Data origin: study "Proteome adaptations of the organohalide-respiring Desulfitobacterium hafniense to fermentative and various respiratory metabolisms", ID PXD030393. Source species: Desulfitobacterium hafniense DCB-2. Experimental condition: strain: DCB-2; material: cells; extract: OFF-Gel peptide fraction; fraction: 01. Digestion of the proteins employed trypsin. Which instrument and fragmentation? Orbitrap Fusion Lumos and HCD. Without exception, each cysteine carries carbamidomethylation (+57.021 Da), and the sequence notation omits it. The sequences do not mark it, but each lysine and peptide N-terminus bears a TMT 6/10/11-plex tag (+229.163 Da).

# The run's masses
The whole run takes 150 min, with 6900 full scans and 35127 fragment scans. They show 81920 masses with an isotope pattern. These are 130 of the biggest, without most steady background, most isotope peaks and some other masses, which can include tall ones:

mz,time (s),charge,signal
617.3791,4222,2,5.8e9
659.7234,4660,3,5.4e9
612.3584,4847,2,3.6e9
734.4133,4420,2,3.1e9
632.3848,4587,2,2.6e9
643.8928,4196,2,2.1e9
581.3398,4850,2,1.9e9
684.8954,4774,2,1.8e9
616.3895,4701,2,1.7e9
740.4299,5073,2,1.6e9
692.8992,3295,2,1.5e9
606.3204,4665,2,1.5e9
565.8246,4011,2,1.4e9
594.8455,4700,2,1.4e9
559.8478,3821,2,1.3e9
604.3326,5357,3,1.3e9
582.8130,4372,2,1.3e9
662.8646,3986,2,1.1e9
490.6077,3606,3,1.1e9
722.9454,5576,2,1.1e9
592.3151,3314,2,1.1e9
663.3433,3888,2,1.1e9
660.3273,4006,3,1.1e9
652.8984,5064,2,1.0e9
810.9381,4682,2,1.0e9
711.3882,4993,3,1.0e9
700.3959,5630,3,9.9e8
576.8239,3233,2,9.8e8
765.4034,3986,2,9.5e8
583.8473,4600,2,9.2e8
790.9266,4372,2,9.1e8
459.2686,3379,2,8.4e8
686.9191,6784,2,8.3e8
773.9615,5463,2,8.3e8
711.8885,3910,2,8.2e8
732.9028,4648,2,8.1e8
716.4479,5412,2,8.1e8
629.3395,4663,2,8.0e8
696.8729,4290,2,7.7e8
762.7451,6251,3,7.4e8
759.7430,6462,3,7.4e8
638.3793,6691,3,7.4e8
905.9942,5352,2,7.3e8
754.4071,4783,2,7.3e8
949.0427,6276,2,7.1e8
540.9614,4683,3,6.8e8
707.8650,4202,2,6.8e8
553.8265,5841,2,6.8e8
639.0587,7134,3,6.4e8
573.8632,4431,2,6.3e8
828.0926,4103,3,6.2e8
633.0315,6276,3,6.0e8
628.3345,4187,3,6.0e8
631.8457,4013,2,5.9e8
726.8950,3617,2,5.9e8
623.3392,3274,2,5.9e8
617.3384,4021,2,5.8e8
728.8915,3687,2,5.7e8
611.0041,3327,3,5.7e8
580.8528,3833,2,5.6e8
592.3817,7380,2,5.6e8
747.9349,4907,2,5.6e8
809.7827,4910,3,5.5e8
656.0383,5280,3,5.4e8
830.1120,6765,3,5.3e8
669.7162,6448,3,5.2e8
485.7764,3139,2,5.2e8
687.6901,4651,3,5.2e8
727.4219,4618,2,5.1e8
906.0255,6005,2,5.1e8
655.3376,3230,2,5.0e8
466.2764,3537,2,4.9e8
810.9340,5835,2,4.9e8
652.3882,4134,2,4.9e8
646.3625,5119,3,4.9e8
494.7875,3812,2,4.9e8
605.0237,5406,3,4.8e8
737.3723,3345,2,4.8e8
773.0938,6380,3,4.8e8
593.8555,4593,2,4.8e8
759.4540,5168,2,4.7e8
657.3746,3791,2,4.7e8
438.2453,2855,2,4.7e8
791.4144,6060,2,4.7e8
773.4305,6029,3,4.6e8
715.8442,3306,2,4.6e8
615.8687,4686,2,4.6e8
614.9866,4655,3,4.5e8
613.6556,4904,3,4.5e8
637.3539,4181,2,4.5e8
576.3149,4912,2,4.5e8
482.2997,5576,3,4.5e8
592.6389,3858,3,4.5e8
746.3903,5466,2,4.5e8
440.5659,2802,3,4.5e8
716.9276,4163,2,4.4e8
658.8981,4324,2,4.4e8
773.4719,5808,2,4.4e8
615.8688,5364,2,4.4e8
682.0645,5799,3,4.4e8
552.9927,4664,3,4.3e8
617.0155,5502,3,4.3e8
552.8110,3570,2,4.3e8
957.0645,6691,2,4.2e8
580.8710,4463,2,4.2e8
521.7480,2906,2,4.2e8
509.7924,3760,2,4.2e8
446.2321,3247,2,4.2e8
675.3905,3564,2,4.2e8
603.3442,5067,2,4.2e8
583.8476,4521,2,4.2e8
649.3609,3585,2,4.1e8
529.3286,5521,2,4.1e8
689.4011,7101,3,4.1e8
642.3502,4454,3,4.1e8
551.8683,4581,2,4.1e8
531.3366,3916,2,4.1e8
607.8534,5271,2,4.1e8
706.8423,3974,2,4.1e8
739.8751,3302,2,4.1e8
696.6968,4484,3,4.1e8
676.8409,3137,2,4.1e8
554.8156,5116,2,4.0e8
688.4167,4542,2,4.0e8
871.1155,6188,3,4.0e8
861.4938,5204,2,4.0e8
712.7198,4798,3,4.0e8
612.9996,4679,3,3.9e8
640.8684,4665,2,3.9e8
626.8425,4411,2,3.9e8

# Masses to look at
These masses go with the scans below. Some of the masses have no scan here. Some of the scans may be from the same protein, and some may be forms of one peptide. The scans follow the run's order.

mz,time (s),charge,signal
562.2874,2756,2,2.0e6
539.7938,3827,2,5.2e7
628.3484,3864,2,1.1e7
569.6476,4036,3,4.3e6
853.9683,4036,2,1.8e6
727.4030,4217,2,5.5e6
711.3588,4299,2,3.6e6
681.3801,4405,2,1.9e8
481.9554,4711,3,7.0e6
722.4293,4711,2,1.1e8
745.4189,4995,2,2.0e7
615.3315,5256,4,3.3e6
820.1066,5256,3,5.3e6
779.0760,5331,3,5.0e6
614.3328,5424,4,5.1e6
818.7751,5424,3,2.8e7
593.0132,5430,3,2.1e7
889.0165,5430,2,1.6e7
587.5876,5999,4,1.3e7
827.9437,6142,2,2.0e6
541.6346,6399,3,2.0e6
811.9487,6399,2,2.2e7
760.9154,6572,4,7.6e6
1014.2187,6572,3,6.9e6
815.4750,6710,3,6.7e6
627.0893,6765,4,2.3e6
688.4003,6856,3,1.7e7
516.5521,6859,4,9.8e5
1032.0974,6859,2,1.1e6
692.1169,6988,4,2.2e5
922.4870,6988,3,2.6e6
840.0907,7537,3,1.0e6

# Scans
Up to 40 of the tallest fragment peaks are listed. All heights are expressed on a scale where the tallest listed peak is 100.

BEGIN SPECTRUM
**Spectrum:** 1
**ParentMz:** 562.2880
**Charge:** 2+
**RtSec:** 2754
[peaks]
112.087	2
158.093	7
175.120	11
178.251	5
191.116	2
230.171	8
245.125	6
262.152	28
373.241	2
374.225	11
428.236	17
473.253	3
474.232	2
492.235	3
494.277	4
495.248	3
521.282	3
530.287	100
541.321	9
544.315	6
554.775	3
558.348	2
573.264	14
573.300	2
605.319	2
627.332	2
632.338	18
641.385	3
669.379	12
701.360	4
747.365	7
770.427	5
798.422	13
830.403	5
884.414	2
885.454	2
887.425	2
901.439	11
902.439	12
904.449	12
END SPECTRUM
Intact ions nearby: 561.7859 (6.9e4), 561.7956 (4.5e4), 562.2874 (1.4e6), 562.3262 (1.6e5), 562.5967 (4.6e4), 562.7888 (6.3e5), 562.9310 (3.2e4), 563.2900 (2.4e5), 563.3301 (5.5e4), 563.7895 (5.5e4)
Peaks accounted for:
ion	m/z
y1	175.120
y2	262.152
y5	632.338
y6	747.365
b2	492.235
b3	605.319
y1-NH3	158.093
y2-NH3	245.125
b2-CH4SO	428.236
b3-CH4SO	541.321
b4-CH4SO	669.379
b5-CH4SO	798.422
b6-CH4SO	885.454
p-CH4SO^2+	530.287
imm R-NH3	112.087
intact tag	230.171
Match: M(ox)DLQESR
Probability correct: 99%
Lower-ranked matches: none close

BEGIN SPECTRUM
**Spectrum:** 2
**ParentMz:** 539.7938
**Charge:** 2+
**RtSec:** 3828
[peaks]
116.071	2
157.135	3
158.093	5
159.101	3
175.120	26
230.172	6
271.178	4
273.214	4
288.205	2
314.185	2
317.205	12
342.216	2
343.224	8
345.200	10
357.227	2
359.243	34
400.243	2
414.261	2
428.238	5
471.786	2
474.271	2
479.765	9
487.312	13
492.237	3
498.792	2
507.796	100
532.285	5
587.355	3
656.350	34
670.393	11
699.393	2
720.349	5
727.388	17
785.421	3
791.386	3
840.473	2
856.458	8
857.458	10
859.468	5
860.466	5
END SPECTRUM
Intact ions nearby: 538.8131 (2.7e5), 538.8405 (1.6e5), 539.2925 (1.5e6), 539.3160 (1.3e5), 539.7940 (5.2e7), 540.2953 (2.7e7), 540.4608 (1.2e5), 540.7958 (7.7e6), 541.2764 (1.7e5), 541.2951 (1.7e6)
Peaks accounted for:
ion	m/z
y1	175.120
y2	288.205
y3	359.243
y4	474.271
y5	587.355
b1	345.200
b2	492.237
b4	720.349
b5	791.386
y1-NH3	158.093
y2-NH3	271.178
y3-NH3	342.216
y6-CH4SO	670.393
b2-CH4SO	428.238
b4-CH4SO	656.350
b5-CH4SO	727.388
b6-CH4SO	840.473
a1	317.205
p-CH4SO^2+	507.796
intact tag	230.172
Match: DM(ox)IDAIR
Probability correct: 99%
Lower-ranked matches: none close

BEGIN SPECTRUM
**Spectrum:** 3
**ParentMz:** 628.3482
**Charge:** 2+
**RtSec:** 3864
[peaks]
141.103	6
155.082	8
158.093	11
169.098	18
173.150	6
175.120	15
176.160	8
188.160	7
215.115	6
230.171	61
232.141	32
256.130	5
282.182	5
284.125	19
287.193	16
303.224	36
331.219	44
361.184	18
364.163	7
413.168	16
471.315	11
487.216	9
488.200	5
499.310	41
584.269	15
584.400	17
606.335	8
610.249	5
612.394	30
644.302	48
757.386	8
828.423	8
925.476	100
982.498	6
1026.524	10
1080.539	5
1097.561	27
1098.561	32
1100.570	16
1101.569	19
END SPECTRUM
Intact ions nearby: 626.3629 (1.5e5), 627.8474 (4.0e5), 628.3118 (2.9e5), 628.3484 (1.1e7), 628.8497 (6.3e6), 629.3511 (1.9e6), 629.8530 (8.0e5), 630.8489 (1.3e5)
Peaks accounted for:
ion	m/z
y1	175.120
y2	232.141
y3	361.184
y6	644.302
y7	757.386
y8	828.423
y9	925.476
b1	331.219
b3	499.310
b4	612.394
y1-NH3	158.093
y2-NH3	215.115
a1	303.224
a3	471.315
a4	584.400
int PA-CO	141.103
int PG	155.082
int PA	169.098
int PAI	282.182
int PGE	284.125
int PGEE	413.168
intact tag	230.171
Match: TPAIPGEEGR
Probability correct: 99%
Lower-ranked matches: none close

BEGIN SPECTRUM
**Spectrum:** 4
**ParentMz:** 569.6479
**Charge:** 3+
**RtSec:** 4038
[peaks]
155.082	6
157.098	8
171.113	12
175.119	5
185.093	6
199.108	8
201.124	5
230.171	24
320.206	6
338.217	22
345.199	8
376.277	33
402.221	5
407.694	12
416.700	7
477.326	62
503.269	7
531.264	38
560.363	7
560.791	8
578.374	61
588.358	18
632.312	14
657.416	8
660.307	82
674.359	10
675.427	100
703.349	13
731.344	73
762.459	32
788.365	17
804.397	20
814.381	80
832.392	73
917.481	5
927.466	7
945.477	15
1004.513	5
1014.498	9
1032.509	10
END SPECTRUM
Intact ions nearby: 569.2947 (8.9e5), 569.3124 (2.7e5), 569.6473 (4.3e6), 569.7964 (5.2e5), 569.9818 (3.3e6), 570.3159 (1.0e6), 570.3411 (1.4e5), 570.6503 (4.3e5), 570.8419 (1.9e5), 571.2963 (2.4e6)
Peaks accounted for:
ion	m/z
y1	376.277
y2	477.326
y3	578.374
y4	675.427
y4^2+	338.217
y5	762.459
b1	345.199
b2	402.221
b3	531.264
b4	660.307
b5	731.344
b6	832.392
b7	945.477
b8	1032.509
y3-H2O	560.363
y4-H2O	657.416
b6-H2O	814.381
b7-H2O	927.466
b8-H2O	1014.498
a3	503.269
a4	632.312
a5	703.349
a6	804.397
a7	917.481
a8	1004.513
int SP-CO	157.098
int PT-CO	171.113
int SP	185.093
int PT	199.108
int LS	201.124
intact tag	230.171
Match: DGEEATLSPTTK
Probability correct: 99%
Lower-ranked matches: none close

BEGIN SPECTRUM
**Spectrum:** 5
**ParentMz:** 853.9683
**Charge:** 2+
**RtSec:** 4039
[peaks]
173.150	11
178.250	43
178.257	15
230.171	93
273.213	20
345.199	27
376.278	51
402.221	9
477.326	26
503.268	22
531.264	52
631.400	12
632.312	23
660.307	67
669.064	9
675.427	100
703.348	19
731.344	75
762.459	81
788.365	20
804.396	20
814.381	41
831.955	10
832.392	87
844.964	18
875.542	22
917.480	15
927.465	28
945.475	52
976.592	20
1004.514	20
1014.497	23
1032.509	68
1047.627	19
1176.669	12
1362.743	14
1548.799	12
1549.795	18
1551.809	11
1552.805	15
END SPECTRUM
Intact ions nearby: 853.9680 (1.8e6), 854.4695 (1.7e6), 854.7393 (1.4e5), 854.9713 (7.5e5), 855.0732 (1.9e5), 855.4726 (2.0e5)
The same neutral mass as scan 4, at another charge and at about the same time. The peaks in common include scan 4's b5, b6, b7, b8, y1, y2, y4 and y5.
Peaks accounted for:
ion	m/z
y1	376.278
y2	477.326
y4	675.427
y5	762.459
y6	875.542
y7	976.592
y8	1047.627
y9	1176.669
y11	1362.743
b1	345.199
b2	402.221
b3	531.264
b4	660.307
b5	731.344
b6	832.392
b7	945.475
b8	1032.509
b6-H2O	814.381
b7-H2O	927.465
b8-H2O	1014.497
a3	503.268
a4	632.312
a5	703.348
a6	804.396
a7	917.480
a8	1004.514
p-H2O^2+	844.964
intact tag	230.171
Match: DGEEATLSPTTK
Probability correct: 99%
Lower-ranked matches: none close

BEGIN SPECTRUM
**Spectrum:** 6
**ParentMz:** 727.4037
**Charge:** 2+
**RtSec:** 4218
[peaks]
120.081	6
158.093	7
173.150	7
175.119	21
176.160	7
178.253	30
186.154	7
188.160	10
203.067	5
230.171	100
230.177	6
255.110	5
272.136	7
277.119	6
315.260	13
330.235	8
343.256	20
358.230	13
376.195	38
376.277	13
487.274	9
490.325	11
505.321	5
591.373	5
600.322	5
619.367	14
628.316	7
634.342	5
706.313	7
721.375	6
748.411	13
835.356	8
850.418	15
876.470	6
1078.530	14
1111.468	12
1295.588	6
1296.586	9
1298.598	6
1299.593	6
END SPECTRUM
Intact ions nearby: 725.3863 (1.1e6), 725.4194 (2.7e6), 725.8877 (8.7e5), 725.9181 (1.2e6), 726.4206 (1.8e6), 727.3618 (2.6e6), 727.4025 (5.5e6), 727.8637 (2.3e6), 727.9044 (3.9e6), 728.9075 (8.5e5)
Peaks accounted for:
ion	m/z
y1	376.277
y2	505.321
b1	358.230
b2	487.274
b3	634.342
b4	721.375
b5	850.418
b7	1078.530
a1	330.235
imm F	120.081
intact tag	230.171
Match: QEFSEVEK
Probability correct: 99%
Lower-ranked matches: none close

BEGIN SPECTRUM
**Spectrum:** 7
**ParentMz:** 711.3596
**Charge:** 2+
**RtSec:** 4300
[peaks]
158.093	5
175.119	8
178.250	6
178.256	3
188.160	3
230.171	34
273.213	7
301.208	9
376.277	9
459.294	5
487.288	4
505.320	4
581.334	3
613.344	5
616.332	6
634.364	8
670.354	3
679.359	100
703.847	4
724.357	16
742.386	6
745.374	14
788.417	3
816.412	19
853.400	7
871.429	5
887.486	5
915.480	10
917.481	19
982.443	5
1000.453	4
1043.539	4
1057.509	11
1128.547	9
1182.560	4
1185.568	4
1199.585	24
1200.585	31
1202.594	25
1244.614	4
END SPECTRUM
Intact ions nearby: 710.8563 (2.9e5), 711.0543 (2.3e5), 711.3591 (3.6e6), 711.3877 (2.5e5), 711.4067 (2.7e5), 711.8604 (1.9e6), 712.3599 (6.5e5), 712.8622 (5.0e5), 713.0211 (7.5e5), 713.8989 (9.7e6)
Peaks accounted for:
ion	m/z
y1	175.119
b1	301.208
b2	487.288
b3	616.332
b4	745.374
b5	816.412
b6	915.480
b7	1043.539
y1-NH3	158.093
y6-CH4SO	613.344
y7-CH4SO	742.386
y8-CH4SO	871.429
y9-CH4SO	1057.509
a1	273.213
a2	459.294
a5	788.417
a6	887.486
p-CH4SO^2+	679.359
intact tag	230.171
Match: AWEEAVQGM(ox)R
Probability correct: 99%
Lower-ranked matches: none close

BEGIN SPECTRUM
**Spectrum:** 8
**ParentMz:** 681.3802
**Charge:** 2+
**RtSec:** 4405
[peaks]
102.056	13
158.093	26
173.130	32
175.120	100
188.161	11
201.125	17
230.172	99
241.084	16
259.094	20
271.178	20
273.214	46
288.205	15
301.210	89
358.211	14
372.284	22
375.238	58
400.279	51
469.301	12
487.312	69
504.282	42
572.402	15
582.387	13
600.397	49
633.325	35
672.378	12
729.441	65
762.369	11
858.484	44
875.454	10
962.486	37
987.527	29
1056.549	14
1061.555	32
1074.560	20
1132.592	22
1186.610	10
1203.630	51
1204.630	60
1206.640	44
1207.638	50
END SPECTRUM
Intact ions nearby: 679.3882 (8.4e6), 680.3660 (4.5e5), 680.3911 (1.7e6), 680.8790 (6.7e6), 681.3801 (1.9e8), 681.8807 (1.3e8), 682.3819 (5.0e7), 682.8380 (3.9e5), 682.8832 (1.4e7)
Peaks accounted for:
ion	m/z
y1	175.120
y2	288.205
y3	375.238
y4	504.282
y5	633.325
y6	762.369
y7	875.454
y8	962.486
y9	1061.555
b1	301.210
b2	400.279
b3	487.312
b4	600.397
b5	729.441
b6	858.484
b7	987.527
b8	1074.560
y1-NH3	158.093
y2-NH3	271.178
y3-NH3	358.211
b3-H2O	469.301
b4-H2O	582.387
b8-H2O	1056.549
a1	273.214
a2	372.284
a4	572.402
p-H2O^2+	672.378
int SI-CO	173.130
int SI	201.125
int EE-H2O	241.084
int EE	259.094
imm E	102.056
intact tag	230.172
Match: AVSIEEESLR
Probability correct: 99%
Lower-ranked matches: none close

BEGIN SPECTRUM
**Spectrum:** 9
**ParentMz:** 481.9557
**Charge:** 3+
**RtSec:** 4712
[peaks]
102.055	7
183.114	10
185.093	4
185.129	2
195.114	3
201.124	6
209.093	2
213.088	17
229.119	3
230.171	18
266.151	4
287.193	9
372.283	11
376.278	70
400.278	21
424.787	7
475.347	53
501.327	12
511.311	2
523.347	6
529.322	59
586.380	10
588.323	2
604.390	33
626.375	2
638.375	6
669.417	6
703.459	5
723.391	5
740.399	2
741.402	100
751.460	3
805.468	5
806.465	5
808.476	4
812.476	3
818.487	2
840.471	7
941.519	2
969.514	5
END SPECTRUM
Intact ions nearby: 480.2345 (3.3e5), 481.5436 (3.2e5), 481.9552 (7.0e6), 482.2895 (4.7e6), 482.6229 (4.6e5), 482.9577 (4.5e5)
Peaks accounted for:
ion	m/z
y1	376.278
y2	475.347
y3	604.390
y4	703.459
y5	818.487
b1	287.193
b2	400.278
b3	529.322
b4	626.375
b5	741.402
b6	840.471
b7	969.514
y3-H2O	586.380
b3-H2O	511.311
b5-H2O	723.391
a2	372.283
a3	501.327
a6	812.476
a7	941.519
int PD-CO	185.093
int VE-CO	201.124
int PD	213.088
int VE	229.119
imm E	102.055
intact tag	230.171
Match: GIEPDVEVK
Probability correct: 99%
Lower-ranked matches: none close

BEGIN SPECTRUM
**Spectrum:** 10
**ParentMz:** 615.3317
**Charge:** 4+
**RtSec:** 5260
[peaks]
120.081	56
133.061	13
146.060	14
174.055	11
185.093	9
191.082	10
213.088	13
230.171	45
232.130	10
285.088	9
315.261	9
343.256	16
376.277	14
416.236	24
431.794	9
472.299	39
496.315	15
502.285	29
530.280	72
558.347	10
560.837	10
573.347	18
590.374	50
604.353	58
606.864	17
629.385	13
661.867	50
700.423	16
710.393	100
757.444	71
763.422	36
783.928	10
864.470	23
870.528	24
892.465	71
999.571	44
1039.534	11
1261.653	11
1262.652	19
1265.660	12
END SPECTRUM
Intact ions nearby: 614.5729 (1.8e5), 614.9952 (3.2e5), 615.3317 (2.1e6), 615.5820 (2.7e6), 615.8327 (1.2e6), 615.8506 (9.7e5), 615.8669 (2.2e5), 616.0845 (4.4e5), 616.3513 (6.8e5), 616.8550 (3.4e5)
Peaks accounted for:
ion	m/z
y1	376.277
y3^2+	431.794
y4^2+	496.315
y5^2+	560.837
y6^2+	604.353
y7^2+	661.867
y8^2+	710.393
y9^2+	783.928
b1	343.256
b2	472.299
b3	573.347
b4	763.422
b5	892.465
b6	1039.534
a1	315.261
a5	864.470
int PD-CO	185.093
int PD	213.088
imm F	120.081
intact tag	230.171
Match: IETW(kyn)EFPDSEEEKK
Probability correct: 90%
Lower-ranked matches: none close

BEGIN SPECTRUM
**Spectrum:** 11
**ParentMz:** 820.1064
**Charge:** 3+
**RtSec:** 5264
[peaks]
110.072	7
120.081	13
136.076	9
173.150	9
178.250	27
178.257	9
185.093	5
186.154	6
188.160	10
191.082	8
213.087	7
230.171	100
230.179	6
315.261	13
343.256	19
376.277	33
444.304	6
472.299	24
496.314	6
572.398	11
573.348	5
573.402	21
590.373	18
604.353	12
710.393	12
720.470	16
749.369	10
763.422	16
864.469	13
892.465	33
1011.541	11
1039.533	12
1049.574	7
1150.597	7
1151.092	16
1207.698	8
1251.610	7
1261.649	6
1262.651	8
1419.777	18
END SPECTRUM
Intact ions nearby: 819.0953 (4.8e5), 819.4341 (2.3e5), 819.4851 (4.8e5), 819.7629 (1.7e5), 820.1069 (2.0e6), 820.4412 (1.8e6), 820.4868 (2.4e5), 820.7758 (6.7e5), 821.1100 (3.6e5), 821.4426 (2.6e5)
Same neutral mass as scan 10, in a different charge state and at about the same time. The peaks in common include that scan's b3, b4, b5, b6, y1, y4^2+, y6^2+ and y8^2+.
Peaks accounted for:
ion	m/z
y1	376.277
y4^2+	496.314
y6	1207.698
y6^2+	604.353
y8	1419.777
y8^2+	710.393
b1	343.256
b2	472.299
b3	573.348
b4	763.422
b5	892.465
b6	1039.533
b8	1251.610
a1	315.261
a2	444.304
a5	864.469
a6	1011.541
int PD-CO	185.093
int PD	213.087
imm F	120.081
intact tag	230.171
Match: IETW(kyn)EFPDSEEEKK
Probability correct: 90%
Lower-ranked matches: none close

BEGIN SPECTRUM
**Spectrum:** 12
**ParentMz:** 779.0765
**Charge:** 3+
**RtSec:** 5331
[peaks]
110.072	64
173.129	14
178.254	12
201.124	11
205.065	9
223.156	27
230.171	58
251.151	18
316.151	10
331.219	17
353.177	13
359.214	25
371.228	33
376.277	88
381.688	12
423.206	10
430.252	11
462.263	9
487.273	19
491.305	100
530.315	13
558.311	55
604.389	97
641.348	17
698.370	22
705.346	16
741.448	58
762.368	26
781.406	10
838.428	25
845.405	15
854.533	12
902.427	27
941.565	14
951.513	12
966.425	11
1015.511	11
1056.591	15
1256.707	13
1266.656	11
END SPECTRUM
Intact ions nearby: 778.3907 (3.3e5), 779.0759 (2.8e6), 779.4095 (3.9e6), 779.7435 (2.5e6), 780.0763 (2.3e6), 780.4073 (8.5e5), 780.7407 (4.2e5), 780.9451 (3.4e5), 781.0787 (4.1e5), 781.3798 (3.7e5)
Peaks accounted for:
ion	m/z
y1	376.277
y2	491.305
y3	604.389
y4	741.448
y4^2+	371.228
y5	854.533
y6	941.565
y7	1056.591
y9	1256.707
b1	359.214
b2	430.252
b3	487.273
b4	558.311
b5	705.346
b6	762.368
b8	966.425
b5-CH4SO	641.348
b6-CH4SO	698.370
b7-CH4SO	845.405
b8-CH4SO	902.427
b9-CH4SO	1015.511
a1	331.219
a4	530.315
int IS-CO	173.129
int IS	201.124
int M(ox)G	205.065
int LH-CO	223.156
int LH	251.151
int SLD	316.151
imm H	110.072
intact tag	230.171
Match: EAGAM(ox)GM(ox)GISLDSLHIDK
Probability correct: 99%
Lower-ranked matches: none close

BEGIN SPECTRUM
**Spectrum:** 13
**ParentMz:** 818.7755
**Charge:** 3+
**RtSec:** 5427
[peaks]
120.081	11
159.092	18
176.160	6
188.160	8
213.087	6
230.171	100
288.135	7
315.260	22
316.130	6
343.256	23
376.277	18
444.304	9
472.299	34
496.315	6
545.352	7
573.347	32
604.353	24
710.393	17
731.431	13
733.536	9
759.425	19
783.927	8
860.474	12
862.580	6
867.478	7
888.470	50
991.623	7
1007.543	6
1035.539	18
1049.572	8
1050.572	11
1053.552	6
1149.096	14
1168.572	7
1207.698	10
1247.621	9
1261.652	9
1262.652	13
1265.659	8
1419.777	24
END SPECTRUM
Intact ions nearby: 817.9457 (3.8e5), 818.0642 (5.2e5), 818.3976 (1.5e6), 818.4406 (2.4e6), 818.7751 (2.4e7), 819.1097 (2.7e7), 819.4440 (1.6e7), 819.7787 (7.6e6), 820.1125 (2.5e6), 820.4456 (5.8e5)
Relative to scan 11, this peptide measures about 3.99 Da lighter. Shared peaks include scan 11's b2, b3, y1, y4^2+, y6, y6^2+, y8 and y8^2+. Shifted by that mass: that scan's b4 to 759.425, b5 to 888.470, b6 to 1035.539, b8 to 1247.621.
Peaks accounted for:
ion	m/z
y1	376.277
y2	733.536
y3	862.580
y4	991.623
y4^2+	496.315
y6	1207.698
y6^2+	604.353
y8	1419.777
y8^2+	710.393
y9^2+	783.927
b1	343.256
b2	472.299
b3	573.347
b4	759.425
b5	888.470
b6	1035.539
b8	1247.621
a1	315.260
a2	444.304
a3	545.352
a4	731.431
a5	860.474
a6	1007.543
int PD	213.087
int TW	288.135
int WE	316.130
imm F	120.081
imm W	159.092
intact tag	230.171
Match: IETWEFPDSEEEKK
Probability correct: 99%
Lower-ranked matches: none close

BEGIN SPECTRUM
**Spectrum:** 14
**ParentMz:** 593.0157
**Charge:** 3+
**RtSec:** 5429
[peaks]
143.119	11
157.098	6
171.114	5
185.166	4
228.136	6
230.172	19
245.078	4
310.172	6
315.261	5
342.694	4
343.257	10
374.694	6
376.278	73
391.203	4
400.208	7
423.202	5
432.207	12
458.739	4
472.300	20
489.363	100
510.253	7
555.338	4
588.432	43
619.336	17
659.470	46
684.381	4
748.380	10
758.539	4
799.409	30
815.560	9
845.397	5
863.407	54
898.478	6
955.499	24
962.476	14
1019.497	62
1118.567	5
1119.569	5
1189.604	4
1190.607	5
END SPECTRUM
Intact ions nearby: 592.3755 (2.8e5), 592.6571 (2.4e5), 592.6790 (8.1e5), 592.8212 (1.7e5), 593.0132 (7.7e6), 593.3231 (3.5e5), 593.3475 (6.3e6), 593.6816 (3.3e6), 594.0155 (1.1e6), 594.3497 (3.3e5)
Peaks accounted for:
ion	m/z
y1	376.278
y2	489.363
y3	588.432
y4	659.470
y5	758.539
y6	815.560
b1	343.257
b2	472.300
b3	619.336
b4	748.380
b5	863.407
b6	962.476
b7	1019.497
b8	1118.567
b9	1189.604
b3-CH4SO	555.338
b4-CH4SO	684.381
b5-CH4SO	799.409
b5-H2O	845.397
b6-CH4SO	898.478
b7-CH4SO	955.499
a1	315.261
int VA-CO	143.119
int VG	157.098
int VA	171.114
int GVA	228.136
int ED	245.078
intact tag	230.172
b8 iso1	1119.569
b9 iso1	1190.607
Match: IEM(ox)EDVGVAVIK
Probability correct: 99%
Lower-ranked matches: none close

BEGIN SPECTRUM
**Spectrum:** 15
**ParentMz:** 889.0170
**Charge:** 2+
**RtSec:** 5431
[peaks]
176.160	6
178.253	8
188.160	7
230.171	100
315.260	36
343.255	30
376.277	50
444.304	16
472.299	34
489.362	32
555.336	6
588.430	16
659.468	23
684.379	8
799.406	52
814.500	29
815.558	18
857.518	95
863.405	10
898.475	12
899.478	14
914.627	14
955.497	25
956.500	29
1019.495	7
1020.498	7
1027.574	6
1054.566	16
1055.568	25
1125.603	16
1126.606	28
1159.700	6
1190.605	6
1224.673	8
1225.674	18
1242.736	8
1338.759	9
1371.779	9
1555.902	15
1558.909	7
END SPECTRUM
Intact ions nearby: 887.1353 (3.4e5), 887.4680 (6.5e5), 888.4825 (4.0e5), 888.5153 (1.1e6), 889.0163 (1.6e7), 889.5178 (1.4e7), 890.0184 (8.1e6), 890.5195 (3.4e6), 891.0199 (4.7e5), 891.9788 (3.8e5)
Same neutral mass as scan 14, in a different charge state and at about the same time. Shared peaks include scan 14's b2, b5, b7, y1, y2, y3, y4 and y6.
Peaks accounted for:
ion	m/z
y1	376.277
y2	489.362
y3	588.430
y4	659.468
y6	815.558
y7	914.627
b1	343.255
b2	472.299
b5	863.405
b7	1019.495
b3-CH4SO	555.336
b4-CH4SO	684.379
b5-CH4SO	799.406
b6-CH4SO	898.475
b7-CH4SO	955.497
b8-CH4SO	1054.566
b9-CH4SO	1125.603
b10-CH4SO	1224.673
a1	315.260
a2	444.304
intact tag	230.171
b7-CH4SO iso1	956.500
b7 iso1	1020.498
Match: IEM(ox)EDVGVAVIK
Probability correct: 99%
Lower-ranked matches: none close

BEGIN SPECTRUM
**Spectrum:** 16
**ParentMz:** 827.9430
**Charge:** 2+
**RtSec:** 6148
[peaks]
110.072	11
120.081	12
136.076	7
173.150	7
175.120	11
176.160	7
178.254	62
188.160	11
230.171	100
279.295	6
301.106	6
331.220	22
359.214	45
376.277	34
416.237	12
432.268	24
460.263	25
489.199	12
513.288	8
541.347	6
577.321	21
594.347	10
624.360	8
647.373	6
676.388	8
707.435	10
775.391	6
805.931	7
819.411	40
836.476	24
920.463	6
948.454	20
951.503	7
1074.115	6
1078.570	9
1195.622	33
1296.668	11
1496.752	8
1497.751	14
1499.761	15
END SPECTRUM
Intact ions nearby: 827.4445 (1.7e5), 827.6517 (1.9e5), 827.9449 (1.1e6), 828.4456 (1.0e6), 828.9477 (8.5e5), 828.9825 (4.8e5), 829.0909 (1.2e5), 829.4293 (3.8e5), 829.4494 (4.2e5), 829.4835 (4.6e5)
Peaks accounted for:
ion	m/z
y1	376.277
y2	594.347
y3	707.435
y4	836.476
y5	951.503
y7	1195.622
y8	1296.668
b1	359.214
b2	460.263
b5	819.411
b6	948.454
y2-NH3	577.321
a1	331.220
a2	432.268
a6	920.463
int PFDE	489.199
imm F	120.081
intact tag	230.171
Match: ETPFDELW(diox)K
Probability correct: 90%
Lower-ranked matches: none close

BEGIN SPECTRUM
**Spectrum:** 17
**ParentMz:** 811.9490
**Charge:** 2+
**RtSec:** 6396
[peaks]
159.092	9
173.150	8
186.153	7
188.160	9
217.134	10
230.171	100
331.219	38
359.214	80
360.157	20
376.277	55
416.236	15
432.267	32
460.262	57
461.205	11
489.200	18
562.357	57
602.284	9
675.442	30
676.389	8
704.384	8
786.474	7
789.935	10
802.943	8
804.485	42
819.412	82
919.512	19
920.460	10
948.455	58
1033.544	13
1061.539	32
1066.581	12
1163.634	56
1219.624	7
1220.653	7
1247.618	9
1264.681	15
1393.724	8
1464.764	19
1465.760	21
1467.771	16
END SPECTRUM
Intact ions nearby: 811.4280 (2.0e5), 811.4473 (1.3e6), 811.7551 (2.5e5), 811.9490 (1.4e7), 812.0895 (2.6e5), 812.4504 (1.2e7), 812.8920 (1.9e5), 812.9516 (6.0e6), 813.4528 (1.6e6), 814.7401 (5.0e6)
Against scan 16, the neutral mass is about 31.99 Da lighter. The peaks in common include scan 16's b1, b2, b5, b6 and y1. Moved by the same mass: scan 16's y2 to 562.357, y3 to 675.442, y4 to 804.485, y5 to 919.512, y7 to 1163.634.
Peaks accounted for:
ion	m/z
y1	376.277
y2	562.357
y3	675.442
y4	804.485
y5	919.512
y6	1066.581
y7	1163.634
y8	1264.681
b1	359.214
b2	460.262
b4	704.384
b5	819.412
b6	948.455
b7	1061.539
b8	1247.618
y4-H2O	786.474
a1	331.219
a2	432.267
a4	676.389
a6	920.460
a7	1033.544
a8	1219.624
p-H2O^2+	802.943
int PFD	360.157
int TPFD	461.205
int PFDE	489.200
int PFDEL	602.284
imm W	159.092
intact tag	230.171
Match: ETPFDELWK
Probability correct: 99%
Lower-ranked matches: none close

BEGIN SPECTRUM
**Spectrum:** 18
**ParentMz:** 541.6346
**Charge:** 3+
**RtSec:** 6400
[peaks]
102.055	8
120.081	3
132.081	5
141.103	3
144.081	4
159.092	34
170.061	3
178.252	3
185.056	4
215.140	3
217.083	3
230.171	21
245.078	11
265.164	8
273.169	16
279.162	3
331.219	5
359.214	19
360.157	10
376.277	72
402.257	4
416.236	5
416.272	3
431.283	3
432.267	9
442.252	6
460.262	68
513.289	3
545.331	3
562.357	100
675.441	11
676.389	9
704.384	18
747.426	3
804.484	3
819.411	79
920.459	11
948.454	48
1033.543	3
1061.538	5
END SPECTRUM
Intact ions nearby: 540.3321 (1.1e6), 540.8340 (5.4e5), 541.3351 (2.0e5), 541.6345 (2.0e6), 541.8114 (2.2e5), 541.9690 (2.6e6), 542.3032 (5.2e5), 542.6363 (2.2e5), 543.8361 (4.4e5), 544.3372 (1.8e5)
The same neutral mass as scan 17, in a different charge state and at about the same time. Recurring here: that scan's b4, b5, b6, b7, y1, y2, y3 and y4.
Peaks accounted for:
ion	m/z
y1	376.277
y2	562.357
y3	675.441
y4	804.484
b1	359.214
b2	460.262
b4	704.384
b5	819.411
b6	948.454
b7	1061.538
y2-NH3	545.331
y2-NH3^2+	273.169
b2-H2O	442.252
a1	331.219
a2	432.267
a4	676.389
a6	920.459
a7	1033.543
int DE-CO	217.083
int DE	245.078
int PFD	360.157
imm E	102.055
imm F	120.081
imm W	159.092
intact tag	230.171
Match: ETPFDELWK
Probability correct: 99%
Lower-ranked matches: none close

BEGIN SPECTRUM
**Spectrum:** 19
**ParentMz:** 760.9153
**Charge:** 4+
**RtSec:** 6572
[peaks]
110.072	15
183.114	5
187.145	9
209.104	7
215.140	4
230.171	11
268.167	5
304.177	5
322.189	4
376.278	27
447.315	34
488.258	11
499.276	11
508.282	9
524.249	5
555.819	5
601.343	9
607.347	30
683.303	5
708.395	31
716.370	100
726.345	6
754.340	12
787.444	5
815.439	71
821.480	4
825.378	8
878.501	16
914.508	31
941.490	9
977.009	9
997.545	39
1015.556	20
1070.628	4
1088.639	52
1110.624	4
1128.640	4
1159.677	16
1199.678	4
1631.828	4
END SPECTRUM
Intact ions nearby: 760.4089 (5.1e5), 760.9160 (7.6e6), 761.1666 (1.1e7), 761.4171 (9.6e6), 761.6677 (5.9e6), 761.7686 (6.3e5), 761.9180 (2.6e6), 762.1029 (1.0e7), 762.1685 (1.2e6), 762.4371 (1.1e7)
Peaks accounted for:
ion	m/z
y1	376.278
y2	447.315
y3	607.347
y3^2+	304.177
y4	708.395
y5	821.480
y6	878.501
y8	1088.639
y9	1159.677
b2	488.258
b3	601.343
b4	716.370
b5	815.439
b6	914.508
b7	1015.556
b8	1128.640
b9	1199.678
b13	1631.828
b15^2+	941.490
b16^2+	977.009
y8-H2O	1070.628
b7-H2O	997.545
b8-H2O	1110.624
a5	787.444
int TI-CO	187.145
int HA	209.104
int TI	215.140
int PIG	268.167
int LHA	322.189
imm H	110.072
intact tag	230.171
Match: EEIDVVTIATESDLHAPIGITCAK
Probability correct: 99%
Lower-ranked matches: none close

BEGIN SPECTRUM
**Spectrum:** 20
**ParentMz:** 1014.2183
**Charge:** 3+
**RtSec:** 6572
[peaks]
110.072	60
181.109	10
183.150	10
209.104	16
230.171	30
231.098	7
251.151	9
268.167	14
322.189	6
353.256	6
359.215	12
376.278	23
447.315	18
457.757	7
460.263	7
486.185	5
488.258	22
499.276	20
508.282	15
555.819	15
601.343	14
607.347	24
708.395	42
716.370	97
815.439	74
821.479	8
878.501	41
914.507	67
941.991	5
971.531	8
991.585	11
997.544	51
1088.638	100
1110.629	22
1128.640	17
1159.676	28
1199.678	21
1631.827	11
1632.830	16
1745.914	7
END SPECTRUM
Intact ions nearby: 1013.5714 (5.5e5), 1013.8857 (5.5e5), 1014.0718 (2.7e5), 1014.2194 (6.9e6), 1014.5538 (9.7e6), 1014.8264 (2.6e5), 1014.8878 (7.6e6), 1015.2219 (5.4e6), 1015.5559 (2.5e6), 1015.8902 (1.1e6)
The same neutral mass as scan 19, at another charge and at about the same time. Shared peaks include scan 19's y1, y2, y3, y4, y5, y6, y8 and y9.
Peaks accounted for:
ion	m/z
y1	376.278
y2	447.315
y3	607.347
y4	708.395
y5	821.479
y6	878.501
y7	991.585
y8	1088.638
y9	1159.676
b1	359.215
b2	488.258
b3	601.343
b4	716.370
b5	815.439
b6	914.507
b8	1128.640
b9	1199.678
b13	1631.827
b7-H2O	997.544
b8-H2O	1110.629
a2	460.263
int HA-CO	181.109
int HA	209.104
int TE	231.098
int LH	251.151
int PIG	268.167
int LHA	322.189
imm H	110.072
intact tag	230.171
b13 iso1	1632.830
Match: EEIDVVTIATESDLHAPIGITCAK
Probability correct: 99%
Lower-ranked matches: none close

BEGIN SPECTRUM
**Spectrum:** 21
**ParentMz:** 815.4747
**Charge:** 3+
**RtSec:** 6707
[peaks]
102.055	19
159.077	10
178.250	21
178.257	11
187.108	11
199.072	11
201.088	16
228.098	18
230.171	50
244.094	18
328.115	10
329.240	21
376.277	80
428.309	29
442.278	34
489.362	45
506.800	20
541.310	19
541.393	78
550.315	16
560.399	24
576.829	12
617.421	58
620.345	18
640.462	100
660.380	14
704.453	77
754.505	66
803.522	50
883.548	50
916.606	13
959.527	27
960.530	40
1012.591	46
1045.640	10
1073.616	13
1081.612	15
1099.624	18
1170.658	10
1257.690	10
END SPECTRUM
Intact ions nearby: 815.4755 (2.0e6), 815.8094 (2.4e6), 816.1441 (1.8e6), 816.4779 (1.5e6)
Peaks accounted for:
ion	m/z
y1	376.277
y2	489.362
y3	560.399
y4	617.421
y5	704.453
y6	803.522
y7	916.606
y8	1045.640
b1	329.240
b2	428.309
b3	541.393
b4	640.462
b5	754.505
b6	883.548
b7	1012.591
b8	1099.624
b9	1170.658
b10	1257.690
b8-H2O	1081.612
int SA	159.077
int VS	187.108
int AE	201.088
int NE	244.094
imm E	102.055
intact tag	230.171
Match: VVLVNEESASAAEIVSGAIK
Probability correct: 99%
Lower-ranked matches: none close

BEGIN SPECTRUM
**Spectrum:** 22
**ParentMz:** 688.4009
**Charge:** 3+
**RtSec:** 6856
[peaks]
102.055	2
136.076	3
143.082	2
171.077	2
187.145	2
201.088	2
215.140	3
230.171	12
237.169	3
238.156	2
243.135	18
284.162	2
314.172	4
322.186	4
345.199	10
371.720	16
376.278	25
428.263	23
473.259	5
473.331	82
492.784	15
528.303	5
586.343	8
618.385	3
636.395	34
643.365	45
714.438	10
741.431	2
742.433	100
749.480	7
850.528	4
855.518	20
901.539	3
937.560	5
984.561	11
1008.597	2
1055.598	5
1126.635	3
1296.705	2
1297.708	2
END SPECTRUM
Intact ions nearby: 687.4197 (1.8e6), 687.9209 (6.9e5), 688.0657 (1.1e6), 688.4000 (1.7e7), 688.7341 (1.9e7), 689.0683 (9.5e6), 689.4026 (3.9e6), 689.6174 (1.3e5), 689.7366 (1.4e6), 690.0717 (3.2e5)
Peaks accounted for:
ion	m/z
y1	376.278
y2	473.331
y2^2+	237.169
y3	636.395
y4	749.480
y5	850.528
y6	937.560
y7	1008.597
b1	345.199
b3	473.259
b4	586.343
b5	643.365
b6	742.433
b7	855.518
b8	984.561
b9	1055.598
b10	1126.635
y3-H2O	618.385
b12-H2O	1296.705
a6	714.438
int AA	143.082
int TI-CO	187.145
int EA	201.088
int TI	215.140
int IE	243.135
int IEA	314.172
imm E	102.055
imm Y	136.076
intact tag	230.171
b12-H2O iso1	1297.708
Match: N(deam)GALGVIEAASTIYPK
Probability correct: 99%
Lower-ranked matches: none close

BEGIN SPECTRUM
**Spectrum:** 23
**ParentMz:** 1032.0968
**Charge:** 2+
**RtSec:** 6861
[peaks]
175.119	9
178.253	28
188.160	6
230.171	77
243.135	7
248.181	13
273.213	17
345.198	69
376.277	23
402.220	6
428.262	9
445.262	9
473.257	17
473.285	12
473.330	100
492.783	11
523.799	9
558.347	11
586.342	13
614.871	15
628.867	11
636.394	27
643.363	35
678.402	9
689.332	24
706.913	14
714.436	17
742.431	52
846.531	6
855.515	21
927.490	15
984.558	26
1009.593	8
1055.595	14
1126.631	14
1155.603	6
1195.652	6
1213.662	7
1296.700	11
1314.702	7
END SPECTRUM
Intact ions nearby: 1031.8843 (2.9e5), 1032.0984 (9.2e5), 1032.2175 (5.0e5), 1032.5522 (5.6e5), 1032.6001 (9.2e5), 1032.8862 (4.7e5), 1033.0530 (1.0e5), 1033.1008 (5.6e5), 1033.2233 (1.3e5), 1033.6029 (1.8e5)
Same neutral mass as scan 22, at another charge and at about the same time. Shared peaks include scan 22's b6, b7, b8, b9, b10, y1, y2 and y3.
Peaks accounted for:
ion	m/z
y1	376.277
y2	473.330
y3	636.394
b1	345.198
b2	402.220
b3	473.257
b4	586.342
b5	643.363
b6	742.431
b7	855.515
b8	984.558
b9	1055.595
b10	1126.631
b11	1213.662
b12	1314.702
b11-H2O	1195.652
b12-H2O	1296.700
a3	445.262
a4	558.347
a6	714.436
int IE	243.135
intact tag	230.171
Match: N(deam)GALGVIEAASTIYPK
Probability correct: 99%
Lower-ranked matches: none close

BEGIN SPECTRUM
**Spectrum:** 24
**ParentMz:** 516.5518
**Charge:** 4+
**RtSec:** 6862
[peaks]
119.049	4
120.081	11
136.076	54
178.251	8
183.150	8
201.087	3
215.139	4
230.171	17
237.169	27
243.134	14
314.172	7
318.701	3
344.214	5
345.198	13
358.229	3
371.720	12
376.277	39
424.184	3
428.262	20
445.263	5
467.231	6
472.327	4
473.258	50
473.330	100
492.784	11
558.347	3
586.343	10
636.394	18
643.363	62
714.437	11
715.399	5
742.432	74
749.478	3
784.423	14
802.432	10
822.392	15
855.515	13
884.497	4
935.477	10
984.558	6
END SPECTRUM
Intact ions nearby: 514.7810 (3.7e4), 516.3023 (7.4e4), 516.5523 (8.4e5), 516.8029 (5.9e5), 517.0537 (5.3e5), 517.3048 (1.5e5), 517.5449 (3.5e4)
The same neutral mass as scan 23, in a different charge state and at about the same time. The peaks in common include scan 23's b4, b5, b6, b7, b8, y1, y2 and y3.
Peaks accounted for:
ion	m/z
y1	376.277
y2	473.330
y2^2+	237.169
y3	636.394
y3^2+	318.701
y4	749.478
b1	345.198
b3	473.258
b4	586.343
b5	643.363
b6	742.432
b7	855.515
b8	984.558
a3	445.263
a4	558.347
a6	714.437
int EA	201.087
int TI	215.139
int IE	243.134
int IEA	314.172
imm Y	136.076
intact tag	230.171
Match: N(deam)GALGVIEAASTIYPK
Probability correct: 98%
Lower-ranked matches: none close

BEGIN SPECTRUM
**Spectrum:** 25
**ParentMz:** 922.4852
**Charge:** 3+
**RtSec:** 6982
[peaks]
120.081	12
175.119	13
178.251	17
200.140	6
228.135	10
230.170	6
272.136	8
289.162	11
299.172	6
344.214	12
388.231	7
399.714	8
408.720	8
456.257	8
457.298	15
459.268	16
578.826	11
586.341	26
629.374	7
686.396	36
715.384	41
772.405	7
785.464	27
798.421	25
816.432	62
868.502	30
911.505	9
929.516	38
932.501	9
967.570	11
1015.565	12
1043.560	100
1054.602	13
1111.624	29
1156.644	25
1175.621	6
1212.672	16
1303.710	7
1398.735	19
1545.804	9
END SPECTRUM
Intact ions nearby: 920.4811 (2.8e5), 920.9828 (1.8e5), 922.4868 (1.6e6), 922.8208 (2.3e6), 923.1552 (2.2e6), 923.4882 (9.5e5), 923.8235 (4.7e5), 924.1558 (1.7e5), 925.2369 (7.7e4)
Peaks accounted for:
ion	m/z
y1	175.119
y2	289.162
y3	388.231
y4	459.268
y6	629.374
y7	686.396
y8	785.464
y9	932.501
y12	1175.621
b1	344.214
b2	457.298
b3	586.341
b4	715.384
b5	816.432
b6	929.516
b7	1043.560
b8	1156.644
b9	1303.710
y2-NH3	272.136
y9-CH4SO	868.502
y10-CH4SO	967.570
y11-CH4SO	1054.602
y12-CH4SO	1111.624
y13-CH4SO	1212.672
y15-CH4SO	1398.735
y16-CH4SO	1545.804
b5-H2O	798.421
b6-H2O	911.505
a7	1015.565
int LN-CO	200.140
int LN	228.135
int GGIA	299.172
imm F	120.081
intact tag	230.170
Match: NIEETLNIFGETGSVM(ox)VGGIAVNR
Probability correct: 99%
Lower-ranked matches: none close

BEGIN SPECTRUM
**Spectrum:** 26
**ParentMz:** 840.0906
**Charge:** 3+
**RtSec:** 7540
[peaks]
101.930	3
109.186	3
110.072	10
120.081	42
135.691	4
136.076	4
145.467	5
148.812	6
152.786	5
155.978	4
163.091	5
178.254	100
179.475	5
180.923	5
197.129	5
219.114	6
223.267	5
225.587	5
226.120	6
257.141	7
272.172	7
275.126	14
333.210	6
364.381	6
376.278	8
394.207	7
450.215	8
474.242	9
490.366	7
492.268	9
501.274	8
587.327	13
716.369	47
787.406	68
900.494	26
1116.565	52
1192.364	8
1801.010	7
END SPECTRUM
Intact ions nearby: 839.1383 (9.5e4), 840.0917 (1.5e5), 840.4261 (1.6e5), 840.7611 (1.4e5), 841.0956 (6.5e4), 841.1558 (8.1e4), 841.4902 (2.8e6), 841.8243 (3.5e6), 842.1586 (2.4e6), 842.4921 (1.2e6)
Peaks accounted for:
ion	m/z
y3	450.215
b2	474.242
b3	587.327
b4	716.369
b5	787.406
b6	900.494
b8	1116.565
int FA	219.114
int HH	275.126
imm H	110.072
imm F	120.081
Match: DELEAITDFAVAEGAVAHHFF
Probability correct: 90%
Lower-ranked matches: none close

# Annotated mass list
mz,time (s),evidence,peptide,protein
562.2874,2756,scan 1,M(ox)DLQESR,Carboxyl-terminal protease (B8FYY2)
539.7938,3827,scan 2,DM(ox)IDAIR,Oxidoreductase domain protein (B8FWK6)
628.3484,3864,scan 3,TPAIPGEEGR,Oxidoreductase domain protein (B8FWK6)
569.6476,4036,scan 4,DGEEATLSPTTK,Carboxyl-terminal protease (B8FYY2)
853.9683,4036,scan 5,DGEEATLSPTTK,Carboxyl-terminal protease (B8FYY2)
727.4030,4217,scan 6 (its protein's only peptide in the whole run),QEFSEVEK,glmS (rests on one peptide)
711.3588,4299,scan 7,AWEEAVQGM(ox)R,Radical SAM domain protein (B8G2L8)
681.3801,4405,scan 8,AVSIEEESLR,Radical SAM domain protein (B8G2L8)
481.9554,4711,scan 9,GIEPDVEVK,Carboxyl-terminal protease (B8FYY2)
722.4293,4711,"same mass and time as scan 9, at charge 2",GIEPDVEVK,Carboxyl-terminal protease (B8FYY2)
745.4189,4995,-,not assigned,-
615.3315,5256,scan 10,IETW(kyn)EFPDSEEEKK,Oxidoreductase domain protein (B8FWK6)
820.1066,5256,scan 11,IETW(kyn)EFPDSEEEKK,Oxidoreductase domain protein (B8FWK6)
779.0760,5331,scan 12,EAGAM(ox)GM(ox)GISLDSLHIDK,Radical SAM domain protein (B8G2L8)
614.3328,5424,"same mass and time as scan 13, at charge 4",IETWEFPDSEEEKK,Oxidoreductase domain protein (B8FWK6)
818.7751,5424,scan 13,IETWEFPDSEEEKK,Oxidoreductase domain protein (B8FWK6)
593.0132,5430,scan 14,IEM(ox)EDVGVAVIK,Oxidoreductase domain protein (B8FWK6)
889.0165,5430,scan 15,IEM(ox)EDVGVAVIK,Oxidoreductase domain protein (B8FWK6)
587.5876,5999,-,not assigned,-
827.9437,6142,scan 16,ETPFDELW(diox)K,Radical SAM domain protein (B8G2L8)
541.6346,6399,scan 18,ETPFDELWK,Radical SAM domain protein (B8G2L8)
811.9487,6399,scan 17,ETPFDELWK,Radical SAM domain protein (B8G2L8)
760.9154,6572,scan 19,EEIDVVTIATESDLHAPIGITCAK,Oxidoreductase domain protein (B8FWK6)
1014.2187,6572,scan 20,EEIDVVTIATESDLHAPIGITCAK,Oxidoreductase domain protein (B8FWK6)
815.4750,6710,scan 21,VVLVNEESASAAEIVSGAIK,Carboxyl-terminal protease (B8FYY2)
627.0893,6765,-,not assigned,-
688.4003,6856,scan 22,N(deam)GALGVIEAASTIYPK,Oxidoreductase domain protein (B8FWK6)
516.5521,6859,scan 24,N(deam)GALGVIEAASTIYPK,Oxidoreductase domain protein (B8FWK6)
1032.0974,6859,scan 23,N(deam)GALGVIEAASTIYPK,Oxidoreductase domain protein (B8FWK6)
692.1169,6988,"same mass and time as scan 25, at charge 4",NIEETLNIFGETGSVM(ox)VGGIAVNR,Oxidoreductase domain protein (B8FWK6)
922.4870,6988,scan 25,NIEETLNIFGETGSVM(ox)VGGIAVNR,Oxidoreductase domain protein (B8FWK6)
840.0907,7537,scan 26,DELEAITDFAVAEGAVAHHFF,Radical SAM domain protein (B8G2L8)

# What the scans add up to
- Scans 1, 4, 5, 9 and 21: 4 peptides of Carboxyl-terminal protease (Dhaf_4739, B8FYY2). These scans cover residues 1-7, 287-306, 355-363 and 366-377 of its 395 residues.
- Scans 2, 3, 10, 11, 13, 14, 15, 19, 20, 22, 23, 24 and 25: 7 peptides of Oxidoreductase domain protein (Dhaf_4503, B8FWK6). These scans cover residues 64-87, 210-221, 224-277, 301-307 and 311-320 of its 345 residues.
- Scans 7, 8, 12, 16, 17, 18 and 26: 5 peptides of Radical SAM domain protein (Dhaf_3350, B8G2L8). These scans cover residues 96-113, 123-132, 153-173, 181-190 and 267-275 of its 332 residues.